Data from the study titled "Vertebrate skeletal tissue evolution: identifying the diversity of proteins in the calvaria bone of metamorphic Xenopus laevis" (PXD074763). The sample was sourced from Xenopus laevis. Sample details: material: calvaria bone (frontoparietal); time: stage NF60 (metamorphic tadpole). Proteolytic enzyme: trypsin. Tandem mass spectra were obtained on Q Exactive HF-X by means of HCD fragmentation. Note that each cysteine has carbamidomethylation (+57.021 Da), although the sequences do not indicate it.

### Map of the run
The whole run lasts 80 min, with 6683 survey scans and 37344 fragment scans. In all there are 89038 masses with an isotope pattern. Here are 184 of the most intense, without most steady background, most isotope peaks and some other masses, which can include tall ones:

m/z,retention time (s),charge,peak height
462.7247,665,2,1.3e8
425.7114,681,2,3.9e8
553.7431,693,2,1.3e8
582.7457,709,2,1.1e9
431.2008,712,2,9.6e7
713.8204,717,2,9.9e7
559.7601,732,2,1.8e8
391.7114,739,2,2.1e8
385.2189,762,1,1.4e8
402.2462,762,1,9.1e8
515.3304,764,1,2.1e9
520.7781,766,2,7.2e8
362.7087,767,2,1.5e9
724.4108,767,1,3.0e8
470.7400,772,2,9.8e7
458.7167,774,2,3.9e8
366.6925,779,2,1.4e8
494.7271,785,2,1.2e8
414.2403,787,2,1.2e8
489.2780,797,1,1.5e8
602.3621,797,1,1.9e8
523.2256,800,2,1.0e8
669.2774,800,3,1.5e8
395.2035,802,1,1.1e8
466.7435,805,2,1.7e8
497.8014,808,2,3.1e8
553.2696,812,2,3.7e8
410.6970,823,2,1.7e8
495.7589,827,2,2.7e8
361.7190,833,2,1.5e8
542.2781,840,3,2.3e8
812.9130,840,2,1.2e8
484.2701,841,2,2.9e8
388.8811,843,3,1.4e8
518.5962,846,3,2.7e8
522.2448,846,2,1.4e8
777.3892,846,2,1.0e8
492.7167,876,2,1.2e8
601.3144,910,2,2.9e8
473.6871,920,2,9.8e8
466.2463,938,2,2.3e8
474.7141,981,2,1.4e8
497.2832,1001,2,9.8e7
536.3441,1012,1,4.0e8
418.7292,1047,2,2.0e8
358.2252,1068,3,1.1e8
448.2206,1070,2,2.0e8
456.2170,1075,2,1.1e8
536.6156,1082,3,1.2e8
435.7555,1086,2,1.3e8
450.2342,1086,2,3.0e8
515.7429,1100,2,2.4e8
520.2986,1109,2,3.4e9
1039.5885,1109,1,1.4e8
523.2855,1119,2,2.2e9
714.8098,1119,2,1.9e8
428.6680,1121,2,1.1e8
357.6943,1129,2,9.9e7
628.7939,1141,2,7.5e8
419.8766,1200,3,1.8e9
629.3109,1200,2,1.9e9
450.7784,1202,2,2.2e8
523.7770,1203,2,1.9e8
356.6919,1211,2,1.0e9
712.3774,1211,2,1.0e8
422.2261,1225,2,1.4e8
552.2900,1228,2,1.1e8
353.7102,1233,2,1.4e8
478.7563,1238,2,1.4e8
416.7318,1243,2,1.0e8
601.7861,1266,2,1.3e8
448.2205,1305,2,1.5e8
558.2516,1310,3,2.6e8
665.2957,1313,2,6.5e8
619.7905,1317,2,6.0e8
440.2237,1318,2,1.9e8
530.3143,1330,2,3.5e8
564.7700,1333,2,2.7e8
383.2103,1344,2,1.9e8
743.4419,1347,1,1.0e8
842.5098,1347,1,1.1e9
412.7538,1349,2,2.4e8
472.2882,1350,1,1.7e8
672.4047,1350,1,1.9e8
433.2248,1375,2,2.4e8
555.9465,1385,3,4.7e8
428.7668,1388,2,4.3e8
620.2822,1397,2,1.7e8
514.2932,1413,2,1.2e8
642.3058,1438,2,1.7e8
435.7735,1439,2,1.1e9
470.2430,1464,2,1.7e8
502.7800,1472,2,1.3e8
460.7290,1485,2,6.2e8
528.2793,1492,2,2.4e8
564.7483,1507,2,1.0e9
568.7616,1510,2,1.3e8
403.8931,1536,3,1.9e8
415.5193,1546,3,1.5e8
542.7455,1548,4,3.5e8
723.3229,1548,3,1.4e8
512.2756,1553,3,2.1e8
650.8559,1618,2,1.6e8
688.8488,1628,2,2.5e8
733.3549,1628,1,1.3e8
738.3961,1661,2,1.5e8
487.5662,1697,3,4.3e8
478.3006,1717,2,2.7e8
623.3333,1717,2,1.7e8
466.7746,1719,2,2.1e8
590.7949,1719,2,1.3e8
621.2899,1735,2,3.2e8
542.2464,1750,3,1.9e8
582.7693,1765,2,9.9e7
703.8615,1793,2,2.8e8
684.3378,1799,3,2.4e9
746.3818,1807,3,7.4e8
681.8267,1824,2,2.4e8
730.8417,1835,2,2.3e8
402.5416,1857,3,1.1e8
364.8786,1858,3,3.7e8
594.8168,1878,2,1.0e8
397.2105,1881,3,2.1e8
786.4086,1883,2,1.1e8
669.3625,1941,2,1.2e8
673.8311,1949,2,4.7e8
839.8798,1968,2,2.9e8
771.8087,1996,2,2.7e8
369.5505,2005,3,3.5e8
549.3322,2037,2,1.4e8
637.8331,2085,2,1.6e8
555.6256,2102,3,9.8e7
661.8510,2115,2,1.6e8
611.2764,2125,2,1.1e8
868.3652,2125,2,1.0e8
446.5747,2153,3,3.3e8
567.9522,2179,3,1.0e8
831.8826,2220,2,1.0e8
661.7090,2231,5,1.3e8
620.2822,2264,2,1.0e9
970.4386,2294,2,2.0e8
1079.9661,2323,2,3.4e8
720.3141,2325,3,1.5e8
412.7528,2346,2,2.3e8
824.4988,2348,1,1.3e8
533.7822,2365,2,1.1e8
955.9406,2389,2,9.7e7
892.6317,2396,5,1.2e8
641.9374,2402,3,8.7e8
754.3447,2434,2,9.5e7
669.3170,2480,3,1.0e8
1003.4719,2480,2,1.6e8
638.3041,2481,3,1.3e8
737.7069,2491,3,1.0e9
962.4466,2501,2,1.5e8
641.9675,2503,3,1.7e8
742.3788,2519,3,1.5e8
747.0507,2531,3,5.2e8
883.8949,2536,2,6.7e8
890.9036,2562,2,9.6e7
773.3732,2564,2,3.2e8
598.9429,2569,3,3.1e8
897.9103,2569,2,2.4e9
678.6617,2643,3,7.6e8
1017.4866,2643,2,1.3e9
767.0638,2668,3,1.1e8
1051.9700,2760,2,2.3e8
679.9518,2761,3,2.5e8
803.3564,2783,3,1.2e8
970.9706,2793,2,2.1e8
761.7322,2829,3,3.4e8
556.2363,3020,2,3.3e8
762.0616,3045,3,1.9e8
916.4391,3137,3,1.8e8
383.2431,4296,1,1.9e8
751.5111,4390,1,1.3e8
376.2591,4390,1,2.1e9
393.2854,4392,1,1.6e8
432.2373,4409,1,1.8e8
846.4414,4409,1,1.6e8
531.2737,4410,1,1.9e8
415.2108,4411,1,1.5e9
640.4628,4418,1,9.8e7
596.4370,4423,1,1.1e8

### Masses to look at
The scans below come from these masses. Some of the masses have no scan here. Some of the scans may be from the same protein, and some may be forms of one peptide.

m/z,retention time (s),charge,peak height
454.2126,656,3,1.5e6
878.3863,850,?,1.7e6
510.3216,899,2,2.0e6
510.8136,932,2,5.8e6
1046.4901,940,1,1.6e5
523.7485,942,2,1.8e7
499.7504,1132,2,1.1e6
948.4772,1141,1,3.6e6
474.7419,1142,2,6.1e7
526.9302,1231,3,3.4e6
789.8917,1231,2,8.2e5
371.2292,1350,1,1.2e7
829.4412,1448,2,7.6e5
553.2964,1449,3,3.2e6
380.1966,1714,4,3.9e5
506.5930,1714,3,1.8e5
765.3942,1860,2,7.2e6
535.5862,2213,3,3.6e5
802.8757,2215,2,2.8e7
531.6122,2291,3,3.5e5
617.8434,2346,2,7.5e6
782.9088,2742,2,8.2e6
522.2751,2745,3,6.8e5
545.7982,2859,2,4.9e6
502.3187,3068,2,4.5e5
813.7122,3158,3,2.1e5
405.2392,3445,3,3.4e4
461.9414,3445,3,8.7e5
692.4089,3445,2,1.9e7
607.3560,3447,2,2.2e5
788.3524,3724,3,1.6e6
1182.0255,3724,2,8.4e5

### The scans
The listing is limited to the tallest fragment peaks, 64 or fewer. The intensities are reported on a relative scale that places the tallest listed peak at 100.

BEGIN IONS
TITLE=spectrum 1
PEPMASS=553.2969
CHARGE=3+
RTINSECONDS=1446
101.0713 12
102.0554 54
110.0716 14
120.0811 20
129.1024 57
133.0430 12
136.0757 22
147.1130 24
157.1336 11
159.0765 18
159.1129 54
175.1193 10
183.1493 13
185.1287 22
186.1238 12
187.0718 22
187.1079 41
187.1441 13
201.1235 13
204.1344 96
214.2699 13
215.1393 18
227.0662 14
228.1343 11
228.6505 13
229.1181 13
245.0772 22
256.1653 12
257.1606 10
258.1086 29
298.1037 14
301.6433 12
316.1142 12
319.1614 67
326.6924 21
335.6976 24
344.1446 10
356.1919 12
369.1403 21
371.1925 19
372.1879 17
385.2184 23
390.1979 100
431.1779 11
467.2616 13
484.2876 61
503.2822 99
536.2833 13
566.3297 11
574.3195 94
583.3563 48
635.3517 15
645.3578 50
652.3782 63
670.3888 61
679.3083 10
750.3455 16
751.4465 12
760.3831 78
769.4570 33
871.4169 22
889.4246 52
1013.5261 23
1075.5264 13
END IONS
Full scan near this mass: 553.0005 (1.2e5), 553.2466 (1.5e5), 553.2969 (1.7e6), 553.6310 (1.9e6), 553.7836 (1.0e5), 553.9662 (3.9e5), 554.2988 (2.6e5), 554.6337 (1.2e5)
Candidate peptides:
* KQQVVSVEDAALADGK (0.99)
Ion assignments:
- 147.11: y1
- 204.13: y2
- 319.16: y3
- 390.20: y4
- 503.28: y5
- 574.32: y6
- 645.36: y7
- 760.38: y8
- 889.42: y9
- 1075.53: y11
- 257.16: b2
- 385.22: b3
- 484.29: b4
- 583.36: b5
- 670.39: b6
- 335.70: b6^2
- 769.46: b7
- 1013.53: b9
- 129.10: y1-H2O
- 186.12: y2-H2O
- 187.11: y2-NH3
- 372.19: y4-H2O
- 871.42: y9-H2O
- 120.08: b2-H2O^2
- 467.26: b4-NH3
- 566.33: b5-NH3
- 652.38: b6-H2O
- 326.69: b6-H2O^2
- 751.45: b7-H2O
- 157.13: int. AL-CO
- 159.08: int. DA-CO
- 185.13: int. AL
- 187.07: int. DA
- 201.12: int. VE-CO
- 227.07: int. ED-H2O
- 228.13: int. QV
- 229.12: int. VE
- 245.08: int. ED
- 256.17: int. AAL
- 258.11: int. DAA
- 298.10: int. EDA-H2O
- 316.11: int. EDA
- 344.14: int. VED
- 356.19: int. QQV
- 371.19: int. DAAL
- 431.18: int. SVED
- 101.07: imm. Q
- 102.06: imm. E

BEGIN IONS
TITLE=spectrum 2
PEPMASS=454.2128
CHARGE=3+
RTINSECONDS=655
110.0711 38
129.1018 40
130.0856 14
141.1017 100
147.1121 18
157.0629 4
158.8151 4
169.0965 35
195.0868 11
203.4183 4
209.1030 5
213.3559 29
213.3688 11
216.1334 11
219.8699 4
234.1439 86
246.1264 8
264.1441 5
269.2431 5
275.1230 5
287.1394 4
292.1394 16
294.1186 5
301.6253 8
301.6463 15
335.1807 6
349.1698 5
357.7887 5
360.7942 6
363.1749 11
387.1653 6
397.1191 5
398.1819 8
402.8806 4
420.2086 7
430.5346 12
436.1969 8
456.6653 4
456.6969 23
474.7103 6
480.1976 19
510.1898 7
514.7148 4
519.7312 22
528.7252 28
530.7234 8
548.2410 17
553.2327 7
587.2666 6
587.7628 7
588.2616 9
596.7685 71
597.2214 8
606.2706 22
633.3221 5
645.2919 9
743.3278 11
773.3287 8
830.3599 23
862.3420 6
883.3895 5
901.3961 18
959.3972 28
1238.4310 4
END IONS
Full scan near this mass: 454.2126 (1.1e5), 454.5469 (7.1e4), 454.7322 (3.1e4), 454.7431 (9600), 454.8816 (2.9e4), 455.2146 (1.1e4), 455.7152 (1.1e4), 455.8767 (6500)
Candidate peptides:
* APPGHASHGEADSK (0.99)
Ion assignments:
- 147.11: y1
- 234.14: y2
- 349.17: y3
- 420.21: y4
- 606.27: y6
- 743.33: y7
- 830.36: y8
- 901.40: y9
- 519.73: y10^2
- 548.24: y11^2
- 596.77: y12^2
- 398.18: y12^3
- 645.29: y13^2
- 430.53: y13^3
- 169.10: b2
- 129.10: y1-H2O
- 130.09: y1-NH3
- 216.13: y2-H2O
- 588.26: y6-H2O
- 883.39: y9-H2O
- 587.76: y12-H2O^2
- 141.10: a2
- 195.09: int. GH
- 209.10: int. HA
- 292.14: int. PGH
- 363.17: int. PGHA
- 587.27: int. PGHASH
- 110.07: imm. H

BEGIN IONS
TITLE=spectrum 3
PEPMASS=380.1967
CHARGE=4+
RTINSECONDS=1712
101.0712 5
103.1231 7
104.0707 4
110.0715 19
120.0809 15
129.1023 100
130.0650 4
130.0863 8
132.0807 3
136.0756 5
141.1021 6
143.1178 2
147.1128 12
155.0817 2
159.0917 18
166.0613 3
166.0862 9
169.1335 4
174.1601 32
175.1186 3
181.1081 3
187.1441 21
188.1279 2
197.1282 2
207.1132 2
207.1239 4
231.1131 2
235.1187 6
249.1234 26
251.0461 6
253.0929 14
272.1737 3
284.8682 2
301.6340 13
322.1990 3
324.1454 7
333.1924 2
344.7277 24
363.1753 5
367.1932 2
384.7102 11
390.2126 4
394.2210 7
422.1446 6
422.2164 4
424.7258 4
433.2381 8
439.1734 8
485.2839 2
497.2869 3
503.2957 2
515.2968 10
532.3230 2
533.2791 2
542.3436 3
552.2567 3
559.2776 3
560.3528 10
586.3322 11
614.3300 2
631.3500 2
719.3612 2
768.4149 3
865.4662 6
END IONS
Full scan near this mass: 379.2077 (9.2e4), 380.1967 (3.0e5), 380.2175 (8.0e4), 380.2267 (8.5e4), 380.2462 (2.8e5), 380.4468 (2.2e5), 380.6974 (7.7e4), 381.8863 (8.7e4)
Candidate peptides:
* TLWHDPHQIGWK (0.99)
Ion assignments:
- 147.11: y1
- 333.19: y2
- 390.21: y3
- 503.30: y4
- 631.35: y5
- 768.41: y6
- 384.71: y6^2
- 865.47: y7
- 433.24: y7^2
- 559.28: y9^2
- 129.10: y1-H2O
- 130.09: y1-NH3
- 485.28: y4-H2O
- 614.33: y5-NH3
- 424.73: y7-NH3^2
- 197.13: b2-H2O
- 187.14: a2
- 363.18: int. PHQ
- 439.17: int. WHD
- 533.28: int. PHQIG
- 552.26: int. LWHD
- 719.36: int. PHQIGW
- 101.07: imm. Q
- 110.07: imm. H
- 159.09: imm. W

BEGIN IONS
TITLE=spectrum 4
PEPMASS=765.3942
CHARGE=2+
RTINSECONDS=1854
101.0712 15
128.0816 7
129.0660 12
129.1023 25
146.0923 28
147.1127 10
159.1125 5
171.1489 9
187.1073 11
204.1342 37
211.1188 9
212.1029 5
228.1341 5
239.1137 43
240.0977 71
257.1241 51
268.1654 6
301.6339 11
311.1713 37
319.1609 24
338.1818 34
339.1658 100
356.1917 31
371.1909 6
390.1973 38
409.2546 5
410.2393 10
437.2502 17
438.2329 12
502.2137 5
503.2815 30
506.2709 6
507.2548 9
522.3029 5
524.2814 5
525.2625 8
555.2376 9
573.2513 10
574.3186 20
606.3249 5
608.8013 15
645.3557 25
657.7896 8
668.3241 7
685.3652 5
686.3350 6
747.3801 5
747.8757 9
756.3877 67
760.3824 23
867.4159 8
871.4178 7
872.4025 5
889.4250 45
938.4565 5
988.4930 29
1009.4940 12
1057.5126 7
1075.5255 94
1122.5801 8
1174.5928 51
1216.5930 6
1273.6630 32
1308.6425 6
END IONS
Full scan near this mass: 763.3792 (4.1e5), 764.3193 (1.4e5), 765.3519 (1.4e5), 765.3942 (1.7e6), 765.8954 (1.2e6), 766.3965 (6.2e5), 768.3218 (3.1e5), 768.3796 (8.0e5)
Compared with scan 1, this peptide measures about 128.10 Da lighter. The peaks in common include scan 1's y3, y4, y5, y6, y7, y8, y9 and y11. Moved by the same mass: that scan's b3 to 257.12 (b2 here), b4 to 356.19 (b3 here).
Candidate peptides:
* QQVVSVEDAALADGK (0.99)
Ion assignments:
- 147.11: y1
- 204.13: y2
- 319.16: y3
- 390.20: y4
- 503.28: y5
- 574.32: y6
- 645.36: y7
- 760.38: y8
- 889.43: y9
- 988.49: y10
- 1075.53: y11
- 1174.59: y12
- 1273.66: y13
- 257.12: b2
- 356.19: b3
- 129.10: y1-H2O
- 187.11: y2-NH3
- 871.42: y9-H2O
- 872.40: y9-NH3
- 1057.51: y11-H2O
- 239.11: b2-H2O
- 240.10: b2-NH3
- 338.18: b3-H2O
- 339.17: b3-NH3
- 437.25: b4-H2O
- 438.23: b4-NH3
- 524.28: b5-H2O
- 525.26: b5-NH3
- 867.42: b8-H2O
- 938.46: b9-H2O
- 1009.49: b10-H2O
- 1122.58: b11-H2O
- 1308.64: b13-H2O
- 101.07: a1
- 756.39: precursor-H2O^2
- 228.13: int. QV
- 371.19: int. DAAL

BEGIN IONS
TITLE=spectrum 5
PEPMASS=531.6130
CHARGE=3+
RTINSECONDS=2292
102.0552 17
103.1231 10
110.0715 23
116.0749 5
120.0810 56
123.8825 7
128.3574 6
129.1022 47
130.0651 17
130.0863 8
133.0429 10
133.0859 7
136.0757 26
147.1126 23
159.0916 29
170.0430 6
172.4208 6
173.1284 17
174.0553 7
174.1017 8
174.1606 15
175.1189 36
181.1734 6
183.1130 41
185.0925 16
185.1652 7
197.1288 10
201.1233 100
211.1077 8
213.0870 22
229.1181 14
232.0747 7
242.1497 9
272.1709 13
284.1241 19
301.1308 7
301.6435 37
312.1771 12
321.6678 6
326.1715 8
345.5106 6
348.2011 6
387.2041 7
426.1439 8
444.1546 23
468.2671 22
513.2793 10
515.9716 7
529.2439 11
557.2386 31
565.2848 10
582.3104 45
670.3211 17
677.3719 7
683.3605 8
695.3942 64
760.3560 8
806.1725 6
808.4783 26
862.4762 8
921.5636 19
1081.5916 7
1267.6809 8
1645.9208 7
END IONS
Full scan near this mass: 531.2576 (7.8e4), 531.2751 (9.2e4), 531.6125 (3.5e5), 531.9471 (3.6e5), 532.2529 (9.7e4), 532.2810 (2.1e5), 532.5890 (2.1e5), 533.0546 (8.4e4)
Candidate peptides:
* EVPDACLILNGVHR (0.99)
Ion assignments:
- 175.12: y1
- 312.18: y2
- 468.27: y4
- 582.31: y5
- 695.39: y6
- 348.20: y6^2
- 808.48: y7
- 921.56: y8
- 1081.59: y9
- 229.12: b2
- 326.17: b3
- 565.28: y5-NH3
- 211.11: b2-H2O
- 102.06: a1
- 201.12: a2
- 284.12: int. PDA
- 387.20: int. CLI
- 444.15: int. PDAC
- 557.24: int. PDACL
- 670.32: int. PDACLI
- 110.07: imm. H
- 133.04: imm. C(cam)

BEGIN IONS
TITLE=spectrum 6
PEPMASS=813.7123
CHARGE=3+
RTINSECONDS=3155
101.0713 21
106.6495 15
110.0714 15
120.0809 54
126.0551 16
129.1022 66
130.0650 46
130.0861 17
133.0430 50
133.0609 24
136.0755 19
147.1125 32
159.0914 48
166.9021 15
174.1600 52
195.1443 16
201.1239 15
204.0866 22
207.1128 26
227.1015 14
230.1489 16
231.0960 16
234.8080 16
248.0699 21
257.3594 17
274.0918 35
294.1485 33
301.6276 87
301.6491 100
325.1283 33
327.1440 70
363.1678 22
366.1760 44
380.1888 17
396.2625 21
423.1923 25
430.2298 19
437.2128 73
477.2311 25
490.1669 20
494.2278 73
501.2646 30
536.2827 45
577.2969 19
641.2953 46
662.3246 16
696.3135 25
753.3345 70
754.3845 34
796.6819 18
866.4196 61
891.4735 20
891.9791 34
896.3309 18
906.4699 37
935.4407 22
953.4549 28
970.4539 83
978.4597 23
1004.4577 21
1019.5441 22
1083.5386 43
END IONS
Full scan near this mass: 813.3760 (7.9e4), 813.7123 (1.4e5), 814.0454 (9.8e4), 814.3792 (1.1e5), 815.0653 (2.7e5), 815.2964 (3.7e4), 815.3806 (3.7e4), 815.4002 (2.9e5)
Candidate peptides:
* DLHAVCGISCNQLSELFAEM[Oxidation]K picked at isotope +1 (0.99)
Ion assignments:
- 147.11: y1
- 294.15: y2
- 423.19: y3
- 494.23: y4
- 641.30: y5
- 754.38: y6
- 970.45: y8
- 1083.54: y9
- 366.18: b3
- 437.21: b4
- 536.28: b5
- 696.31: b6
- 753.33: b7
- 866.42: b8
- 953.45: b9
- 477.23: b9^2
- 129.10: y1-H2O
- 130.09: y1-NH3
- 230.15: y2-CH4SO
- 430.23: y4-CH4SO
- 577.30: y5-CH4SO
- 1019.54: y9-CH4SO
- 935.44: b9-H2O
- 201.12: a2
- 248.07: int. SC
- 101.07: imm. Q
- 110.07: imm. H
- 120.08: imm. F
- 133.04: imm. C(cam)

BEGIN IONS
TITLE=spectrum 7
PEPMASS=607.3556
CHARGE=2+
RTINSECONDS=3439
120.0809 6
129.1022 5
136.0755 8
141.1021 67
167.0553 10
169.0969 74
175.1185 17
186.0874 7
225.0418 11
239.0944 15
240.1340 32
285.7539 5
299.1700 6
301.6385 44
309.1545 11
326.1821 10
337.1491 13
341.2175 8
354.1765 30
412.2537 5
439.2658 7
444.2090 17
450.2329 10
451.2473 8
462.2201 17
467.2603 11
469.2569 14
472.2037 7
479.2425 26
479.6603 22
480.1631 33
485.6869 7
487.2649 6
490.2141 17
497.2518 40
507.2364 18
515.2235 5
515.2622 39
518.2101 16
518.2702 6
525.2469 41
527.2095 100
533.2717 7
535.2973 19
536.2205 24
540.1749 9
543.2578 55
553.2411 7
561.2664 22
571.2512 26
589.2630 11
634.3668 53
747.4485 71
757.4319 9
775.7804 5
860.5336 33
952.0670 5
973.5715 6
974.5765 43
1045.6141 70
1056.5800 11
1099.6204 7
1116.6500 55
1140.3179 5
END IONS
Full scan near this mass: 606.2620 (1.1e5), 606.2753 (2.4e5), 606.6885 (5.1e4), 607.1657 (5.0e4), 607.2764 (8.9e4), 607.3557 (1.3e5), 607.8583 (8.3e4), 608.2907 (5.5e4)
Candidate peptides:
* PAANLLVNVFR (0.99)
Ion assignments:
- 175.12: y1
- 535.30: y4
- 634.37: y5
- 747.45: y6
- 860.53: y7
- 974.58: y8
- 1045.61: y9
- 1116.65: y10
- 169.10: b2
- 240.13: b3
- 354.18: b4
- 467.26: b5
- 518.27: y4-NH3
- 1099.62: y10-NH3
- 337.15: b4-NH3
- 450.23: b5-NH3
- 141.10: a2
- 326.18: a4
- 439.27: a5
- 186.09: int. AN
- 299.17: int. ANL
- 341.22: int. NLL
- 412.25: int. ANLL
- 120.08: imm. F

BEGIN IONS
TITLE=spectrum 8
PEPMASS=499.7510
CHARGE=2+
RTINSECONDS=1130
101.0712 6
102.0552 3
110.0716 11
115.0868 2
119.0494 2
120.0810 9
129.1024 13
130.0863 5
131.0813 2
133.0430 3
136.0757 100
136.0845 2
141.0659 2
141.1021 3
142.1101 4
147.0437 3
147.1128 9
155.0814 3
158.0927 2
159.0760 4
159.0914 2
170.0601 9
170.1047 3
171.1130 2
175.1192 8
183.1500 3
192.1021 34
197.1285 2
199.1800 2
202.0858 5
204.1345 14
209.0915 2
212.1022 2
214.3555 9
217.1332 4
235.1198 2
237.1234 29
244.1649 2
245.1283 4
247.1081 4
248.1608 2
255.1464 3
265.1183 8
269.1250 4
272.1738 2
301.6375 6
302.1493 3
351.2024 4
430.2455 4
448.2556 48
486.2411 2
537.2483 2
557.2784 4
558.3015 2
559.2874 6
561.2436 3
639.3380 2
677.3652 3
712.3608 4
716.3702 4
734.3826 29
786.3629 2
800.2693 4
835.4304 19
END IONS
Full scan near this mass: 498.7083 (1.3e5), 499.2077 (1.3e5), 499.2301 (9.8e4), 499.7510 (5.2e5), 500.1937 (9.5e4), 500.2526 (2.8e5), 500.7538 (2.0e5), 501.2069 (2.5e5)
Candidate peptides:
* YTGTQPFGK (0.99)
Ion assignments:
- 147.11: y1
- 204.13: y2
- 351.20: y3
- 448.26: y4
- 677.37: y6
- 734.38: y7
- 835.43: y8
- 265.12: b2
- 129.10: y1-H2O
- 130.09: y1-NH3
- 430.25: y4-H2O
- 559.29: y5-NH3
- 716.37: y7-H2O
- 247.11: b2-H2O
- 237.12: a2
- 131.08: int. TG-CO
- 141.07: int. TG-H2O
- 159.08: int. TG
- 217.13: int. PF-CO
- 245.13: int. PF
- 302.15: int. PFG
- 101.07: imm. Q
- 120.08: imm. F
- 136.08: imm. Y

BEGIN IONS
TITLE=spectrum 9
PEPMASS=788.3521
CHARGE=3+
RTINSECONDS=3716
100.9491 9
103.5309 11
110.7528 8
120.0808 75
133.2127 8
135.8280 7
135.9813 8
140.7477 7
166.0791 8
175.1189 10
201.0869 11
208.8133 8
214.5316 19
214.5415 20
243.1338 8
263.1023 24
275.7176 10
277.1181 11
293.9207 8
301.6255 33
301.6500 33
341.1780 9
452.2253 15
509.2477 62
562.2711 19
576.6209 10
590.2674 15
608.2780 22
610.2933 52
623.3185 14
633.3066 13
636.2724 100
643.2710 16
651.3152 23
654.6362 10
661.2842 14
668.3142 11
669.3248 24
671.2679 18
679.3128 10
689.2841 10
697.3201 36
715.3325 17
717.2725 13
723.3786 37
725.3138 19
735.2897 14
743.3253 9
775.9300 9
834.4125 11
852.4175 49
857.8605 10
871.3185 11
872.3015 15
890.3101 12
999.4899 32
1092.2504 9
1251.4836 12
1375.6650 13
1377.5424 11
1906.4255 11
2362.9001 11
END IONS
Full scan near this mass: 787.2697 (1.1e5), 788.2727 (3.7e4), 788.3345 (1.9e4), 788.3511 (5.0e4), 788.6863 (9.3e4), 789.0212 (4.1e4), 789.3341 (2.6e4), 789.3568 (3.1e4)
Candidate peptides:
* AESGNDDNSVFDLFELTGYNR (0.99)
Ion assignments:
- 175.12: y1
- 452.23: y3
- 509.25: y4
- 610.29: y5
- 723.38: y6
- 852.42: y7
- 999.49: y8
- 201.09: b2
- 890.31: b9
- 1251.48: b12
- 834.41: y7-H2O
- 872.30: b9-H2O
- 120.08: imm. F

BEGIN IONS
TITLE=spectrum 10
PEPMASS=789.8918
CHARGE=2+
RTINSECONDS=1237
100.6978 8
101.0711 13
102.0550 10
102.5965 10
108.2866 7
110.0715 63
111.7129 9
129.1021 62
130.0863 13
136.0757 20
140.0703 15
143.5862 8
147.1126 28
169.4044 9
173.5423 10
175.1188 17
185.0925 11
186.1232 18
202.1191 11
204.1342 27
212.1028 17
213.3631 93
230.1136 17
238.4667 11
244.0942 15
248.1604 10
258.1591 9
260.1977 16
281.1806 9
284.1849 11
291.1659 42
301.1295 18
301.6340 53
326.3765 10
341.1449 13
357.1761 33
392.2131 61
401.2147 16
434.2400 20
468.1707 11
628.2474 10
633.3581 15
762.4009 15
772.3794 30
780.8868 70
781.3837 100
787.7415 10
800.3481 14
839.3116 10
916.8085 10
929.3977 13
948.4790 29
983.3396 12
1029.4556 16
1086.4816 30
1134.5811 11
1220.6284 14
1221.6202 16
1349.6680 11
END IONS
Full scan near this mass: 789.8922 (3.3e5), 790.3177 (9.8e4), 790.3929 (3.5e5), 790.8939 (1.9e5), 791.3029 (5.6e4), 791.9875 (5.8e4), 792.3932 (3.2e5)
Candidate peptides:
* QTESGKWEQITSGK (0.99)
Ion assignments:
- 147.11: y1
- 204.13: y2
- 291.17: y3
- 392.21: y4
- 633.36: y6
- 762.40: y7
- 948.48: y8
- 1220.63: y11
- 1349.67: y12
- 230.11: b2
- 129.10: y1-H2O
- 130.09: y1-NH3
- 186.12: y2-H2O
- 212.10: b2-H2O
- 341.14: b3-H2O
- 929.40: b8-NH3
- 101.07: a1
- 202.12: a2
- 780.89: precursor-H2O^2
- 781.38: precursor-NH3^2
- 102.06: imm. E

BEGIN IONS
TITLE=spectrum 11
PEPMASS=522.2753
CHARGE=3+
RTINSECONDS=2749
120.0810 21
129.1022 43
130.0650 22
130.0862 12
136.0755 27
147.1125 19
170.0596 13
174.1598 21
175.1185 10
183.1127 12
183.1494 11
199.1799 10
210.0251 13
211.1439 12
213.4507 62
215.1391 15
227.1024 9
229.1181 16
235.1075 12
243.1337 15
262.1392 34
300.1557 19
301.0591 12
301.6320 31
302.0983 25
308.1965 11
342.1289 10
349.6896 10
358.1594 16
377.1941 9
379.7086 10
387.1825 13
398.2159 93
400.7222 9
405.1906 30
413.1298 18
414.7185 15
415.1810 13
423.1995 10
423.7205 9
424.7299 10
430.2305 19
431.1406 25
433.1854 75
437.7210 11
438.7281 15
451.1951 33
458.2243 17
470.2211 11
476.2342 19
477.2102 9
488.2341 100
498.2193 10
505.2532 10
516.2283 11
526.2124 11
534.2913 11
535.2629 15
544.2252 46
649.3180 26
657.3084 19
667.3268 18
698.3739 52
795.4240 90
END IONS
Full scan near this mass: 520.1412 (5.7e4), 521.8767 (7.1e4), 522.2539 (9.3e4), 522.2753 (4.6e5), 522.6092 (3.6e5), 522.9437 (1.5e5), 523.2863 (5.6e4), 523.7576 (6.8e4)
Candidate peptides:
* IEDADLIPPLPEDK (0.99)
Ion assignments:
- 147.11: y1
- 262.14: y2
- 488.23: y4
- 698.37: y6
- 349.69: y6^2
- 795.42: y7
- 398.22: y7^2
- 243.13: b2
- 358.16: b3
- 544.23: b5
- 657.31: b6
- 129.10: y1-H2O
- 130.09: y1-NH3
- 470.22: y4-H2O
- 526.21: b5-H2O
- 215.14: a2
- 516.23: a5
- 300.16: int. ADL
- 302.10: int. DAD
- 308.20: int. IPP
- 342.13: int. PED
- 415.18: int. DADL
- 431.14: int. EDAD
- 534.29: int. PPLPE
- 649.32: int. PPLPED

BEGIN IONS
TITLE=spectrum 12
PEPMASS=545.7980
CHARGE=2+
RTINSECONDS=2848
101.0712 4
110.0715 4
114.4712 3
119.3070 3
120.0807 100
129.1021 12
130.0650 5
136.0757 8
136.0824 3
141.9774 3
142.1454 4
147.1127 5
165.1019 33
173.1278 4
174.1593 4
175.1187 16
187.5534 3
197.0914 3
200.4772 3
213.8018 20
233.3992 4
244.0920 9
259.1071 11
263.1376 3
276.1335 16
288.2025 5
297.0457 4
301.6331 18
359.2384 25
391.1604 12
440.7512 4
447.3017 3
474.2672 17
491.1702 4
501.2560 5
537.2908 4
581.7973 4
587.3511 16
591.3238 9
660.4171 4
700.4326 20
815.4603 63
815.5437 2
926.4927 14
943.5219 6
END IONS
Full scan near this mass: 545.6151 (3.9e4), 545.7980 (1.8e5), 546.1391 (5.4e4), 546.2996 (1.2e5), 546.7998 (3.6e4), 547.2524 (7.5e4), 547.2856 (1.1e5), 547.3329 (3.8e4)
Candidate peptides:
* FQDLLDAIR (0.99)
Ion assignments:
- 175.12: y1
- 288.20: y2
- 359.24: y3
- 474.27: y4
- 587.35: y5
- 700.43: y6
- 815.46: y7
- 943.52: y8
- 276.13: b2
- 391.16: b3
- 926.49: y8-NH3
- 259.11: b2-NH3
- 244.09: int. QD
- 101.07: imm. Q
- 120.08: imm. F

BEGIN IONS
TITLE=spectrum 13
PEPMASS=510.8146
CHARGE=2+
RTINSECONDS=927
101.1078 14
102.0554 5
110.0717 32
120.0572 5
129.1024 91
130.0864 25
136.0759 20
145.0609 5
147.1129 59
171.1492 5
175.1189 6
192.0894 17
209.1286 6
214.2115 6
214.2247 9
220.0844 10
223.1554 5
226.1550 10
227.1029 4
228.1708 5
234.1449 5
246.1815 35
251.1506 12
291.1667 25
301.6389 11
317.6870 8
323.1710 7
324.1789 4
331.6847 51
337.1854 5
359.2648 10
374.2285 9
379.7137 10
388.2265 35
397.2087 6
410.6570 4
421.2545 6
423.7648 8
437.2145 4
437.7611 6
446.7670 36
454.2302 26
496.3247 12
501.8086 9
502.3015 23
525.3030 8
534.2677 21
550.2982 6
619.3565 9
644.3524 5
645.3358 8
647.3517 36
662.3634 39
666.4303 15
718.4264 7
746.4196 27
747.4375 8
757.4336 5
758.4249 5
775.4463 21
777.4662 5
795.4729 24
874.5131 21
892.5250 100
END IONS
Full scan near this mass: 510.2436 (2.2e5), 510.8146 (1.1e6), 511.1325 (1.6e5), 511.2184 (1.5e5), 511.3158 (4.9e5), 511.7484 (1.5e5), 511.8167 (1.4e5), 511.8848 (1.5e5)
Candidate peptides:
* KPEGLHLVK (0.99)
Ion assignments:
- 147.11: y1
- 246.18: y2
- 359.26: y3
- 496.32: y4
- 666.43: y6
- 795.47: y7
- 892.53: y8
- 446.77: y8^2
- 226.16: b2
- 525.30: b5
- 662.36: b6
- 331.68: b6^2
- 775.45: b7
- 388.23: b7^2
- 874.51: b8
- 437.76: b8^2
- 129.10: y1-H2O
- 130.09: y1-NH3
- 228.17: y2-H2O
- 777.47: y7-H2O
- 209.13: b2-NH3
- 337.19: b3-H2O
- 644.35: b6-H2O
- 645.34: b6-NH3
- 323.17: b6-NH3^2
- 757.43: b7-H2O
- 758.42: b7-NH3
- 379.71: b7-NH3^2
- 101.11: a1
- 501.81: precursor-H2O^2
- 502.30: precursor-NH3^2
- 223.16: int. LH-CO
- 227.10: int. PE
- 251.15: int. LH
- 397.21: int. PEGL
- 421.25: int. GLHL
- 437.21: int. EGLH
- 534.27: int. PEGLH
- 647.35: int. PEGLHL
- 102.06: imm. E
- 110.07: imm. H

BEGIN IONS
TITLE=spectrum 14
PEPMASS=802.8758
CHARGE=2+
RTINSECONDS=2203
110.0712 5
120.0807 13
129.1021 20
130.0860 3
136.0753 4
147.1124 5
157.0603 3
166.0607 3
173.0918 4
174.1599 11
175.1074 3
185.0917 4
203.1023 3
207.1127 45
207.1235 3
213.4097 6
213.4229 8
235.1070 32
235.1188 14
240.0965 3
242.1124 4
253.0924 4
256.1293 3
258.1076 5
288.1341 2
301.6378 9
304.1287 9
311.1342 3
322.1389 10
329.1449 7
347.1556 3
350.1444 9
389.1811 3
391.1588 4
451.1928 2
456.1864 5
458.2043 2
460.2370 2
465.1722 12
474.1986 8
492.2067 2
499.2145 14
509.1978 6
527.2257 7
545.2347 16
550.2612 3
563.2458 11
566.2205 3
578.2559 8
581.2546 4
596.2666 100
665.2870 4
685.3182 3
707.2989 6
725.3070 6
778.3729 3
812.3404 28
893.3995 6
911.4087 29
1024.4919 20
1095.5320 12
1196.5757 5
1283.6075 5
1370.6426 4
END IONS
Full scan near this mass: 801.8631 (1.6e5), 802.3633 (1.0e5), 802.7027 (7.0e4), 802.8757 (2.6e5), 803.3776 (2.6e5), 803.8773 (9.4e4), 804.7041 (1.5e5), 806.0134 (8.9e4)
Candidate peptides:
* SFSSTAIVSEPHDDL (0.99)
Ion assignments:
- 499.21: y4
- 596.27: y5
- 725.31: y6
- 812.34: y7
- 911.41: y8
- 1024.49: y9
- 1095.53: y10
- 1196.58: y11
- 1283.61: y12
- 1370.64: y13
- 235.11: b2
- 322.14: b3
- 581.25: b6
- 578.26: y5-H2O
- 707.30: y6-H2O
- 893.40: y8-H2O
- 304.13: b3-H2O
- 391.16: b4-H2O
- 492.21: b5-H2O
- 563.25: b6-H2O
- 207.11: a2
- 173.09: int. TA
- 207.12: int. PH-CO
- 235.12: int. PH
- 253.09: int. HD
- 347.16: int. SSTA
- 350.14: int. PHD
- 451.19: int. SEPH
- 465.17: int. PHDD
- 110.07: imm. H
- 120.08: imm. F

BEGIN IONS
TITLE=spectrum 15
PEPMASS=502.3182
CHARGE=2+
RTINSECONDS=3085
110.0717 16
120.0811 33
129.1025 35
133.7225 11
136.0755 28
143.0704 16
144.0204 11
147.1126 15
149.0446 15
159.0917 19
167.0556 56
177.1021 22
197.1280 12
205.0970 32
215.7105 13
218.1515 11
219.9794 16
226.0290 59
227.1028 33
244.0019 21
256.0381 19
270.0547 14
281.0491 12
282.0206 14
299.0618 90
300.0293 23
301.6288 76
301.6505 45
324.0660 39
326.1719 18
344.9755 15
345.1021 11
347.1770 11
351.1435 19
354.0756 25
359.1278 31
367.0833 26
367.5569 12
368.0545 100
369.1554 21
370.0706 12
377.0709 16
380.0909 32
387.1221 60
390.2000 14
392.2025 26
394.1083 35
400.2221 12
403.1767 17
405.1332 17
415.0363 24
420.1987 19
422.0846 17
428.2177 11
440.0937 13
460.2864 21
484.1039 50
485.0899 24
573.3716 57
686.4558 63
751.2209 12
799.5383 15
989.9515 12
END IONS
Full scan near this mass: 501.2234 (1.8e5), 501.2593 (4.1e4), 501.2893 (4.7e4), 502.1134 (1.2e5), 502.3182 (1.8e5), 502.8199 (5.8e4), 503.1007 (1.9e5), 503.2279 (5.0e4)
Candidate peptides:
* GFILLATLR (0.75)
* none of these (0.25)
Ion assignments:
- 460.29: y4
- 573.37: y5
- 686.46: y6
- 799.54: y7
- 205.10: b2
- 177.10: a2
- 120.08: imm. F

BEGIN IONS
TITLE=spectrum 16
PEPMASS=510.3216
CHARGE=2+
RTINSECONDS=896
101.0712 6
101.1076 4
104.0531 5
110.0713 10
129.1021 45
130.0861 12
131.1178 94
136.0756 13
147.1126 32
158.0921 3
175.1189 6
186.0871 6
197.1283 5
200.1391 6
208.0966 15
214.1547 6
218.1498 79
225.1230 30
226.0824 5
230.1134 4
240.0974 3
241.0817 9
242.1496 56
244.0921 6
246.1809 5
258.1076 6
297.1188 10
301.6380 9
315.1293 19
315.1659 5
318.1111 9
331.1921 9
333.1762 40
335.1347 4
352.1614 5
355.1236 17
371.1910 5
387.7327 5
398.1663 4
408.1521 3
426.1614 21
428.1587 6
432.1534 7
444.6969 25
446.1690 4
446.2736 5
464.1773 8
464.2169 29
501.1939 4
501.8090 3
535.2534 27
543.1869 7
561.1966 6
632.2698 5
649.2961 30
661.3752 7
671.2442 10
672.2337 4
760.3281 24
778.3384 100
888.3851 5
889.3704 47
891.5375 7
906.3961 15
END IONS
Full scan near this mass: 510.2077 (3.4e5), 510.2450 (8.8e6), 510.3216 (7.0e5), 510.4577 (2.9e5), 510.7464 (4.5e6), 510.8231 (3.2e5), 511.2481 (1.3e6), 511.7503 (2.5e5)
Candidate peptides:
* KPQGLHLVK (0.40)
* none of these (0.60)
Ion assignments:
- 147.11: y1
- 246.18: y2
- 891.54: y8
- 446.27: y8^2
- 661.38: b6
- 331.19: b6^2
- 387.73: b7^2
- 129.10: y1-H2O
- 130.09: y1-NH3
- 101.11: a1
- 501.81: precursor-NH3^2
- 101.07: imm. Q
- 110.07: imm. H
Apparently also in the isolation window: LQENAMDAK (2+), giving y2 218.15, b2 242.15, y3 333.18, b3 371.19, y4 464.22, y5 535.25, y6 649.30, y7 778.34, y8 906.40

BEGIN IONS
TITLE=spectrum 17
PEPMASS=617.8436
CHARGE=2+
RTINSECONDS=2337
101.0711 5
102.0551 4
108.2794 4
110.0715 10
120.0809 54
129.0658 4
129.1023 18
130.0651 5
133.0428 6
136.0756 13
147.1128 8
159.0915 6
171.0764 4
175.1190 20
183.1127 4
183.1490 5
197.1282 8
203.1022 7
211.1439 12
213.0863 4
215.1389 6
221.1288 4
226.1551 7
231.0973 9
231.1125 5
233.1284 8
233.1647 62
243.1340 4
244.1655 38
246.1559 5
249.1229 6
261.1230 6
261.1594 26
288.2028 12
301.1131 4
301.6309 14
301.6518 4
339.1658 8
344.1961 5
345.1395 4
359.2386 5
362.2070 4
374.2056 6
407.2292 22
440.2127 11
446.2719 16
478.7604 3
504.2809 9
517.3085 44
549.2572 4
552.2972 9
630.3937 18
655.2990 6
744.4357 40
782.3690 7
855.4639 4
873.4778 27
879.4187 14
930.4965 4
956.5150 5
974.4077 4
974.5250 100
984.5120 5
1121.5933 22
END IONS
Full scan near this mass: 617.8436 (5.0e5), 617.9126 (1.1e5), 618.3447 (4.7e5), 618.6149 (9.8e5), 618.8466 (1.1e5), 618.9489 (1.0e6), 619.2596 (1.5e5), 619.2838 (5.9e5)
Candidate peptides:
* IFTENLASIAR (0.99)
Ion assignments:
- 175.12: y1
- 246.16: y2
- 359.24: y3
- 446.27: y4
- 517.31: y5
- 630.39: y6
- 744.44: y7
- 873.48: y8
- 974.53: y9
- 1121.59: y10
- 261.16: b2
- 362.21: b3
- 855.46: y8-H2O
- 956.52: y9-H2O
- 478.76: y9-H2O^2
- 552.30: y10-H2O^2
- 344.20: b3-H2O
- 233.16: a2
- 203.10: int. TE-CO
- 213.09: int. TE-H2O
- 221.13: int. FT-CO
- 231.10: int. TE
- 231.11: int. FT-H2O
- 249.12: int. FT
- 345.14: int. TEN
- 102.06: imm. E
- 120.08: imm. F

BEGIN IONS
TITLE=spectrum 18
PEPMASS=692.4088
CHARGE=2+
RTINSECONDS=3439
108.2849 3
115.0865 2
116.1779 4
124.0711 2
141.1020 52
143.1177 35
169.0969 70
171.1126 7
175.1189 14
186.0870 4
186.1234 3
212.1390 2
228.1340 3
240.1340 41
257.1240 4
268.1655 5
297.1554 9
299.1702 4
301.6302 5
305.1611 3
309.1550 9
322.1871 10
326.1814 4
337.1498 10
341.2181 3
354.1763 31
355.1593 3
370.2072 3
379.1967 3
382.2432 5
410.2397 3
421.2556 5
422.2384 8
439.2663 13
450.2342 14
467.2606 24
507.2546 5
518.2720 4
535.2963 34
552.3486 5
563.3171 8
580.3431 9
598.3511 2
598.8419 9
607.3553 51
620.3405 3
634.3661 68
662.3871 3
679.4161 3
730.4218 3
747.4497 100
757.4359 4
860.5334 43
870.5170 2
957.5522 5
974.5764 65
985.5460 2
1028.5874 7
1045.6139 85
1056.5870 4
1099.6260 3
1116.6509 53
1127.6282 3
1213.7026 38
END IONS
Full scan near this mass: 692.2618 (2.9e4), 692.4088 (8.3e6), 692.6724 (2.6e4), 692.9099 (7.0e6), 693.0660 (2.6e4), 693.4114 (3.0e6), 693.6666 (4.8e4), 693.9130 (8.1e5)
Against scan 7, this peptide measures about 170.11 Da heavier. The two peak together, so the shorter may have broken off the longer in the ion source. Shared peaks include that scan's y1, y4, y5, y6, y7, y8, y9 and y10. Shifted by that mass: scan 7's b3 to 410.24 (b5 here).
Candidate peptides:
* GIPAANLLVNVFR (0.99)
Ion assignments:
- 175.12: y1
- 322.19: y2
- 421.26: y3
- 535.30: y4
- 634.37: y5
- 747.45: y6
- 860.53: y7
- 974.58: y8
- 1045.61: y9
- 1116.65: y10
- 1213.70: y11
- 607.36: y11^2
- 171.11: b2
- 268.17: b3
- 410.24: b5
- 305.16: y2-NH3
- 518.27: y4-NH3
- 730.42: y6-NH3
- 957.55: y8-NH3
- 1028.59: y9-NH3
- 1099.63: y10-NH3
- 598.84: y11-NH3^2
- 507.25: b6-NH3
- 620.34: b7-NH3
- 143.12: a2
- 382.24: a5
- 141.10: int. PA-CO
- 169.10: int. PA
- 186.09: int. AN
- 228.13: int. NL
- 240.13: int. PAA
- 257.12: int. AAN
- 299.17: int. ANL
- 341.22: int. NLL
- 354.18: int. PAAN
- 370.21: int. AANL
- 467.26: int. PAANL
- 580.34: int. PAANLL

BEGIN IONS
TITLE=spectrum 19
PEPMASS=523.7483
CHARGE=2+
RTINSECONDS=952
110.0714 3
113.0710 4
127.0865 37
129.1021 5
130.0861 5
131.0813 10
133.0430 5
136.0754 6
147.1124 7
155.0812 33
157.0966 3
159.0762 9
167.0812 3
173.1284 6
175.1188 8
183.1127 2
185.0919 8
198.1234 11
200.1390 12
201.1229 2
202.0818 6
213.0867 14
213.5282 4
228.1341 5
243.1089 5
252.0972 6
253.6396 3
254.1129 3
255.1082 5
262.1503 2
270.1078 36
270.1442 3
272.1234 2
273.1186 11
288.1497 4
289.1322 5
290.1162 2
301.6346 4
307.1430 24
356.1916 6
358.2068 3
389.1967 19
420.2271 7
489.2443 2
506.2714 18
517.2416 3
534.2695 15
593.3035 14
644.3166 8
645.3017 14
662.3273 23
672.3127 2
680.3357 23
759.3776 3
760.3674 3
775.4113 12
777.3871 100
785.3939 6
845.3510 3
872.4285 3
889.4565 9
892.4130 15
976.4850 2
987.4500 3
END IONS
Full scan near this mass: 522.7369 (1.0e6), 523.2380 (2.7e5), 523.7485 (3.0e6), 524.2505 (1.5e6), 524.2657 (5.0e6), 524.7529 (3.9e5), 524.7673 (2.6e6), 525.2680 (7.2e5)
Candidate peptides:
* GPDPSSPAYR (0.99)
Ion assignments:
- 175.12: y1
- 506.27: y4
- 593.30: y5
- 680.34: y6
- 777.39: y7
- 389.20: y7^2
- 892.41: y8
- 155.08: b2
- 270.11: b3
- 489.24: y4-NH3
- 288.15: y5-H2O^2
- 662.33: y6-H2O
- 759.38: y7-H2O
- 760.37: y7-NH3
- 252.10: b3-H2O
- 127.09: a2
- 157.10: int. PS-CO
- 167.08: int. PS-H2O
- 185.09: int. PS
- 213.09: int. PD
- 254.11: int. PSS-H2O
- 272.12: int. PSS
- 136.08: imm. Y
Apparently also in the isolation window: ASNIQNICK (2+), giving y1 147.11, b2 159.08, b3 273.12, y2 307.14, y3 420.23, y4 534.27, y6 775.41, y7 889.46, y8 976.49

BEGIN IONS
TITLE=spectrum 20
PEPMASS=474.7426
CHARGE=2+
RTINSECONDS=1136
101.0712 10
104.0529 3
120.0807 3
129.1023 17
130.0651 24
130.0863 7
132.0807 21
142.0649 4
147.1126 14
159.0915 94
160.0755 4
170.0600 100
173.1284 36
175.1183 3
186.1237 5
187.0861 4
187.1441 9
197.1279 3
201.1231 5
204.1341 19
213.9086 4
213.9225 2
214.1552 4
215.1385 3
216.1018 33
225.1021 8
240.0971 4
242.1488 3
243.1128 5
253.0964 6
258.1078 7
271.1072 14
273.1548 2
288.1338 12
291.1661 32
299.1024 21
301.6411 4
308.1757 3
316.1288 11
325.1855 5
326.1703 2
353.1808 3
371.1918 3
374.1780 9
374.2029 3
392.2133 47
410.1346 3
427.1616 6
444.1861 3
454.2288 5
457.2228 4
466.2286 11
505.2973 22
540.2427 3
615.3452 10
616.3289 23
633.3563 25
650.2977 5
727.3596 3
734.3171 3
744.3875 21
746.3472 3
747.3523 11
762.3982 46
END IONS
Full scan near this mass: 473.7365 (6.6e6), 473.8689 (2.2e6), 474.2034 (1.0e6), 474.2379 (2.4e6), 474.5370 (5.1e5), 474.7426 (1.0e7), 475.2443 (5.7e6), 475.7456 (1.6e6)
Compared with scan 10, the neutral mass is about 630.30 Da lighter. The peaks in common include scan 10's y1, y2, y3, y4, y6 and y7.
Candidate peptides:
* WEQITSGK (0.99)
Ion assignments:
- 147.11: y1
- 204.13: y2
- 291.17: y3
- 392.21: y4
- 505.30: y5
- 633.36: y6
- 762.40: y7
- 316.13: b2
- 444.19: b3
- 129.10: y1-H2O
- 130.09: y1-NH3
- 186.12: y2-H2O
- 273.15: y3-H2O
- 374.20: y4-H2O
- 615.35: y6-H2O
- 616.33: y6-NH3
- 308.18: y6-H2O^2
- 744.39: y7-H2O
- 427.16: b3-NH3
- 540.24: b4-NH3
- 288.13: a2
- 466.23: precursor-NH3^2
- 187.14: int. IT-CO
- 197.13: int. IT-H2O
- 214.16: int. QI-CO
- 215.14: int. IT
- 240.10: int. EQ-H2O
- 242.15: int. QI
- 258.11: int. EQ
- 353.18: int. EQI-H2O
- 371.19: int. EQI
- 101.07: imm. Q
- 159.09: imm. W

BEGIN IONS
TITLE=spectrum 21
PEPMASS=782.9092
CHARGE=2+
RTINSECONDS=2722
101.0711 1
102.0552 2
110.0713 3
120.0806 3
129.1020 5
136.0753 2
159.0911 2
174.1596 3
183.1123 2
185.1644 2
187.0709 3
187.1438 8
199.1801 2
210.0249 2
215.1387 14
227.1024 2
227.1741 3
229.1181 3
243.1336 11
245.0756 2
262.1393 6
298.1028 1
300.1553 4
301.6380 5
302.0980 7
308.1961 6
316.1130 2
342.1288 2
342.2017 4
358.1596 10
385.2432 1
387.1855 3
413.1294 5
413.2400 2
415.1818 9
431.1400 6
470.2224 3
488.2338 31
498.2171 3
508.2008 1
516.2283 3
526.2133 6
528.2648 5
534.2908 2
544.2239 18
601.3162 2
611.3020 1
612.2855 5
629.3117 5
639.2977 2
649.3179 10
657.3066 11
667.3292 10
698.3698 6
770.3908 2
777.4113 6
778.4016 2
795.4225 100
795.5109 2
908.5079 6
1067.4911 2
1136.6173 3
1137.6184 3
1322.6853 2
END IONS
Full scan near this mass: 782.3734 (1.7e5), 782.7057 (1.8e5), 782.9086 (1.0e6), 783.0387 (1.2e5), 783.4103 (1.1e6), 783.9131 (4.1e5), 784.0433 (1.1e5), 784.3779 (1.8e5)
Same neutral mass as scan 11, at another charge and at about the same time. Recurring here: that scan's b2, b3, b5, b6, y2, y4, y6 and y7.
Candidate peptides:
* IEDADLIPPLPEDK (0.99)
Ion assignments:
- 262.14: y2
- 488.23: y4
- 601.32: y5
- 698.37: y6
- 795.42: y7
- 908.51: y8
- 1136.62: y10
- 1322.69: y12
- 243.13: b2
- 358.16: b3
- 544.22: b5
- 657.31: b6
- 770.39: b7
- 129.10: y1-H2O
- 470.22: y4-H2O
- 777.41: y7-H2O
- 778.40: y7-NH3
- 526.21: b5-H2O
- 639.30: b6-H2O
- 215.14: a2
- 516.23: a5
- 629.31: a6
- 187.07: int. DA
- 199.18: int. LI-CO
- 227.10: int. PE
- 227.17: int. LI
- 229.12: int. DL
- 245.08: int. ED
- 298.10: int. EDA-H2O
- 300.16: int. ADL
- 302.10: int. DAD
- 308.20: int. IPP
- 316.11: int. EDA
- 342.13: int. PED
- 342.20: int. DLI
- 413.24: int. ADLI
- 415.18: int. DADL
- 431.14: int. EDAD
- 534.29: int. PPLPE
- 649.32: int. PPLPED
- 102.06: imm. E
- 1137.62: y10 M+1

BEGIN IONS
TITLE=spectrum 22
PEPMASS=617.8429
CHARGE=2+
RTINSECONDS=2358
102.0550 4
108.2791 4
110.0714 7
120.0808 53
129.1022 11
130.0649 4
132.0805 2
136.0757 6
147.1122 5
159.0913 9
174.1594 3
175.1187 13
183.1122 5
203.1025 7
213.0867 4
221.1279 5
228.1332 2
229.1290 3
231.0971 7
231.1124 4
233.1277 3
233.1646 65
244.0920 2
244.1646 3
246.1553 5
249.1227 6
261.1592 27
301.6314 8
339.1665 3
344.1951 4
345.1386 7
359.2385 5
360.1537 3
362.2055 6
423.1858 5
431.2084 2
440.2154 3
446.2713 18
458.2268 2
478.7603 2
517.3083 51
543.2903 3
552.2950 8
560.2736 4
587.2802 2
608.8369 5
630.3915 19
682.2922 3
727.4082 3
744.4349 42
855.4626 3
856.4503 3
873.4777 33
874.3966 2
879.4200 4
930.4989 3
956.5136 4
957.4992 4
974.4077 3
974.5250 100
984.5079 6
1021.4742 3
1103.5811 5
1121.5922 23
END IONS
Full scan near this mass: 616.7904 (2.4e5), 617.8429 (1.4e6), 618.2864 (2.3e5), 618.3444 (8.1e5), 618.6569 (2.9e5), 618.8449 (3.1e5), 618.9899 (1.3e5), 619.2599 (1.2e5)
Same precursor as scan 17 and at about the same time. The peaks in common include that scan's y3, y4, y5, y6, y7, y8, y9 and y10.
Candidate peptides:
* IFTENLASIAR (0.99)
Ion assignments:
- 175.12: y1
- 246.16: y2
- 359.24: y3
- 446.27: y4
- 517.31: y5
- 630.39: y6
- 744.43: y7
- 873.48: y8
- 974.53: y9
- 1121.59: y10
- 261.16: b2
- 362.21: b3
- 229.13: y2-NH3
- 727.41: y7-NH3
- 855.46: y8-H2O
- 856.45: y8-NH3
- 956.51: y9-H2O
- 957.50: y9-NH3
- 478.76: y9-H2O^2
- 1103.58: y10-H2O
- 552.30: y10-H2O^2
- 344.20: b3-H2O
- 587.28: b5-H2O
- 233.16: a2
- 608.84: precursor-H2O^2
- 203.10: int. TE-CO
- 213.09: int. TE-H2O
- 221.13: int. FT-CO
- 228.13: int. NL
- 231.10: int. TE
- 231.11: int. FT-H2O
- 244.09: int. EN
- 249.12: int. FT
- 345.14: int. TEN
- 458.23: int. TENL
- 102.06: imm. E
- 120.08: imm. F

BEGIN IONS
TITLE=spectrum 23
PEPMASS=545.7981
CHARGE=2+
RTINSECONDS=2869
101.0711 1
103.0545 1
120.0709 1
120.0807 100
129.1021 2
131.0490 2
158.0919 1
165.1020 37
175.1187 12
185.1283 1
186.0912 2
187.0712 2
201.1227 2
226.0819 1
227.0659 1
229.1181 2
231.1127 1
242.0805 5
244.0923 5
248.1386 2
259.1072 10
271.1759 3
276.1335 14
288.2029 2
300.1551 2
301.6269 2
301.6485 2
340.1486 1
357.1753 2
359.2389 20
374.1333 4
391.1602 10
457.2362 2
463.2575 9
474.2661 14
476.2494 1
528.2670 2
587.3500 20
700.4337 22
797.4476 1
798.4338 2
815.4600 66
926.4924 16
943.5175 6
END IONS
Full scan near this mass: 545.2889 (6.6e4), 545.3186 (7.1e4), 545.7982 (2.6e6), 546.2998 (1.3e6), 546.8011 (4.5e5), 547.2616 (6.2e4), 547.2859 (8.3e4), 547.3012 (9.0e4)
Same precursor as scan 12 and at about the same time. The peaks in common include scan 12's y1, y2, y3, y4, y5, y6, y7 and y8.
Candidate peptides:
* FQDLLDAIR (0.99)
Ion assignments:
- 175.12: y1
- 288.20: y2
- 359.24: y3
- 474.27: y4
- 587.35: y5
- 700.43: y6
- 815.46: y7
- 943.52: y8
- 276.13: b2
- 391.16: b3
- 158.09: y1-NH3
- 271.18: y2-NH3
- 457.24: y4-NH3
- 797.45: y7-H2O
- 798.43: y7-NH3
- 926.49: y8-NH3
- 463.26: y8-H2O^2
- 259.11: b2-NH3
- 374.13: b3-NH3
- 248.14: a2
- 185.13: int. AI
- 187.07: int. DA
- 201.12: int. DL-CO
- 229.12: int. DL
- 244.09: int. QD
- 300.16: int. LDA
- 357.18: int. QDL
- 101.07: imm. Q
- 120.08: imm. F

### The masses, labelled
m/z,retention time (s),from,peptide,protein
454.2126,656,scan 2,APPGHASHGEADSK,ttr
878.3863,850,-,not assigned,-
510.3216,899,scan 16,KPQGLHLVK (only a guess),"thbs1, if the peptide is right"
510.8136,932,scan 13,KPEGLHLVK,thbs1 (or a close relative)
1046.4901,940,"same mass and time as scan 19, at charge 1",GPDPSSPAYR,thbs1
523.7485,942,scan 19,GPDPSSPAYR,thbs1
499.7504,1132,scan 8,YTGTQPFGK,a variant or close relative of thbs1
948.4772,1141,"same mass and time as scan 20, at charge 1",WEQITSGK,ttr
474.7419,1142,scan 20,WEQITSGK,ttr
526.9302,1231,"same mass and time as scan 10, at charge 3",QTESGKWEQITSGK,ttr
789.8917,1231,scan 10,QTESGKWEQITSGK,ttr
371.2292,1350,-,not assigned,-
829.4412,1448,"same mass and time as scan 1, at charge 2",KQQVVSVEDAALADGK,a variant or close relative of thbs1
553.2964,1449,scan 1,KQQVVSVEDAALADGK,a variant or close relative of thbs1
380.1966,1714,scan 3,TLWHDPHQIGWK,a variant or close relative of thbs1
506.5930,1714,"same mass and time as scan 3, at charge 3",TLWHDPHQIGWK,a variant or close relative of thbs1
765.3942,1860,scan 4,QQVVSVEDAALADGK,a variant or close relative of thbs1
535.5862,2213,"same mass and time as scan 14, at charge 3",SFSSTAIVSEPHDDL,ttr
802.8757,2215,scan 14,SFSSTAIVSEPHDDL,ttr
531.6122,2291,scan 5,EVPDACLILNGVHR,a variant or close relative of thbs1
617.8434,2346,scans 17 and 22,IFTENLASIAR,a variant or close relative of thbs1
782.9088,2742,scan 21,IEDADLIPPLPEDK,thbs1
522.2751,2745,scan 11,IEDADLIPPLPEDK,thbs1
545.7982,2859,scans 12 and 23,FQDLLDAIR,thbs1
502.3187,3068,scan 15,GFILLATLR (uncertain),"thbs1, if the peptide is right"
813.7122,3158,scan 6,DLHAVCGISCNQLSELFAEM[Oxidation]K picked at isotope +1,a variant or close relative of thbs1
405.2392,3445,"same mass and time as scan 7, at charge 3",PAANLLVNVFR,ttr
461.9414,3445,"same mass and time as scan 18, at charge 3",GIPAANLLVNVFR,ttr
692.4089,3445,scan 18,GIPAANLLVNVFR,ttr
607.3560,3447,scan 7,PAANLLVNVFR,ttr
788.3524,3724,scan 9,AESGNDDNSVFDLFELTGYNR,thbs1
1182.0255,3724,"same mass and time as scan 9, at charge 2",AESGNDDNSVFDLFELTGYNR,thbs1

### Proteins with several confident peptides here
- Scans 1, 3, 4, 5, 6, 8, 9, 11, 12, 13, 17, 19, 21, 22 and 23: 12 peptides of Thrombospondin-1 (thbs1, P35448) or of its close relatives. Scans 15 and 16 may belong here too.
- Scans 2, 7, 10, 14, 18 and 20: 6 peptides of Transthyretin (ttr, B7ZS96). These scans cover residues 20-33, 46-72 and 139-153 of its 153 residues.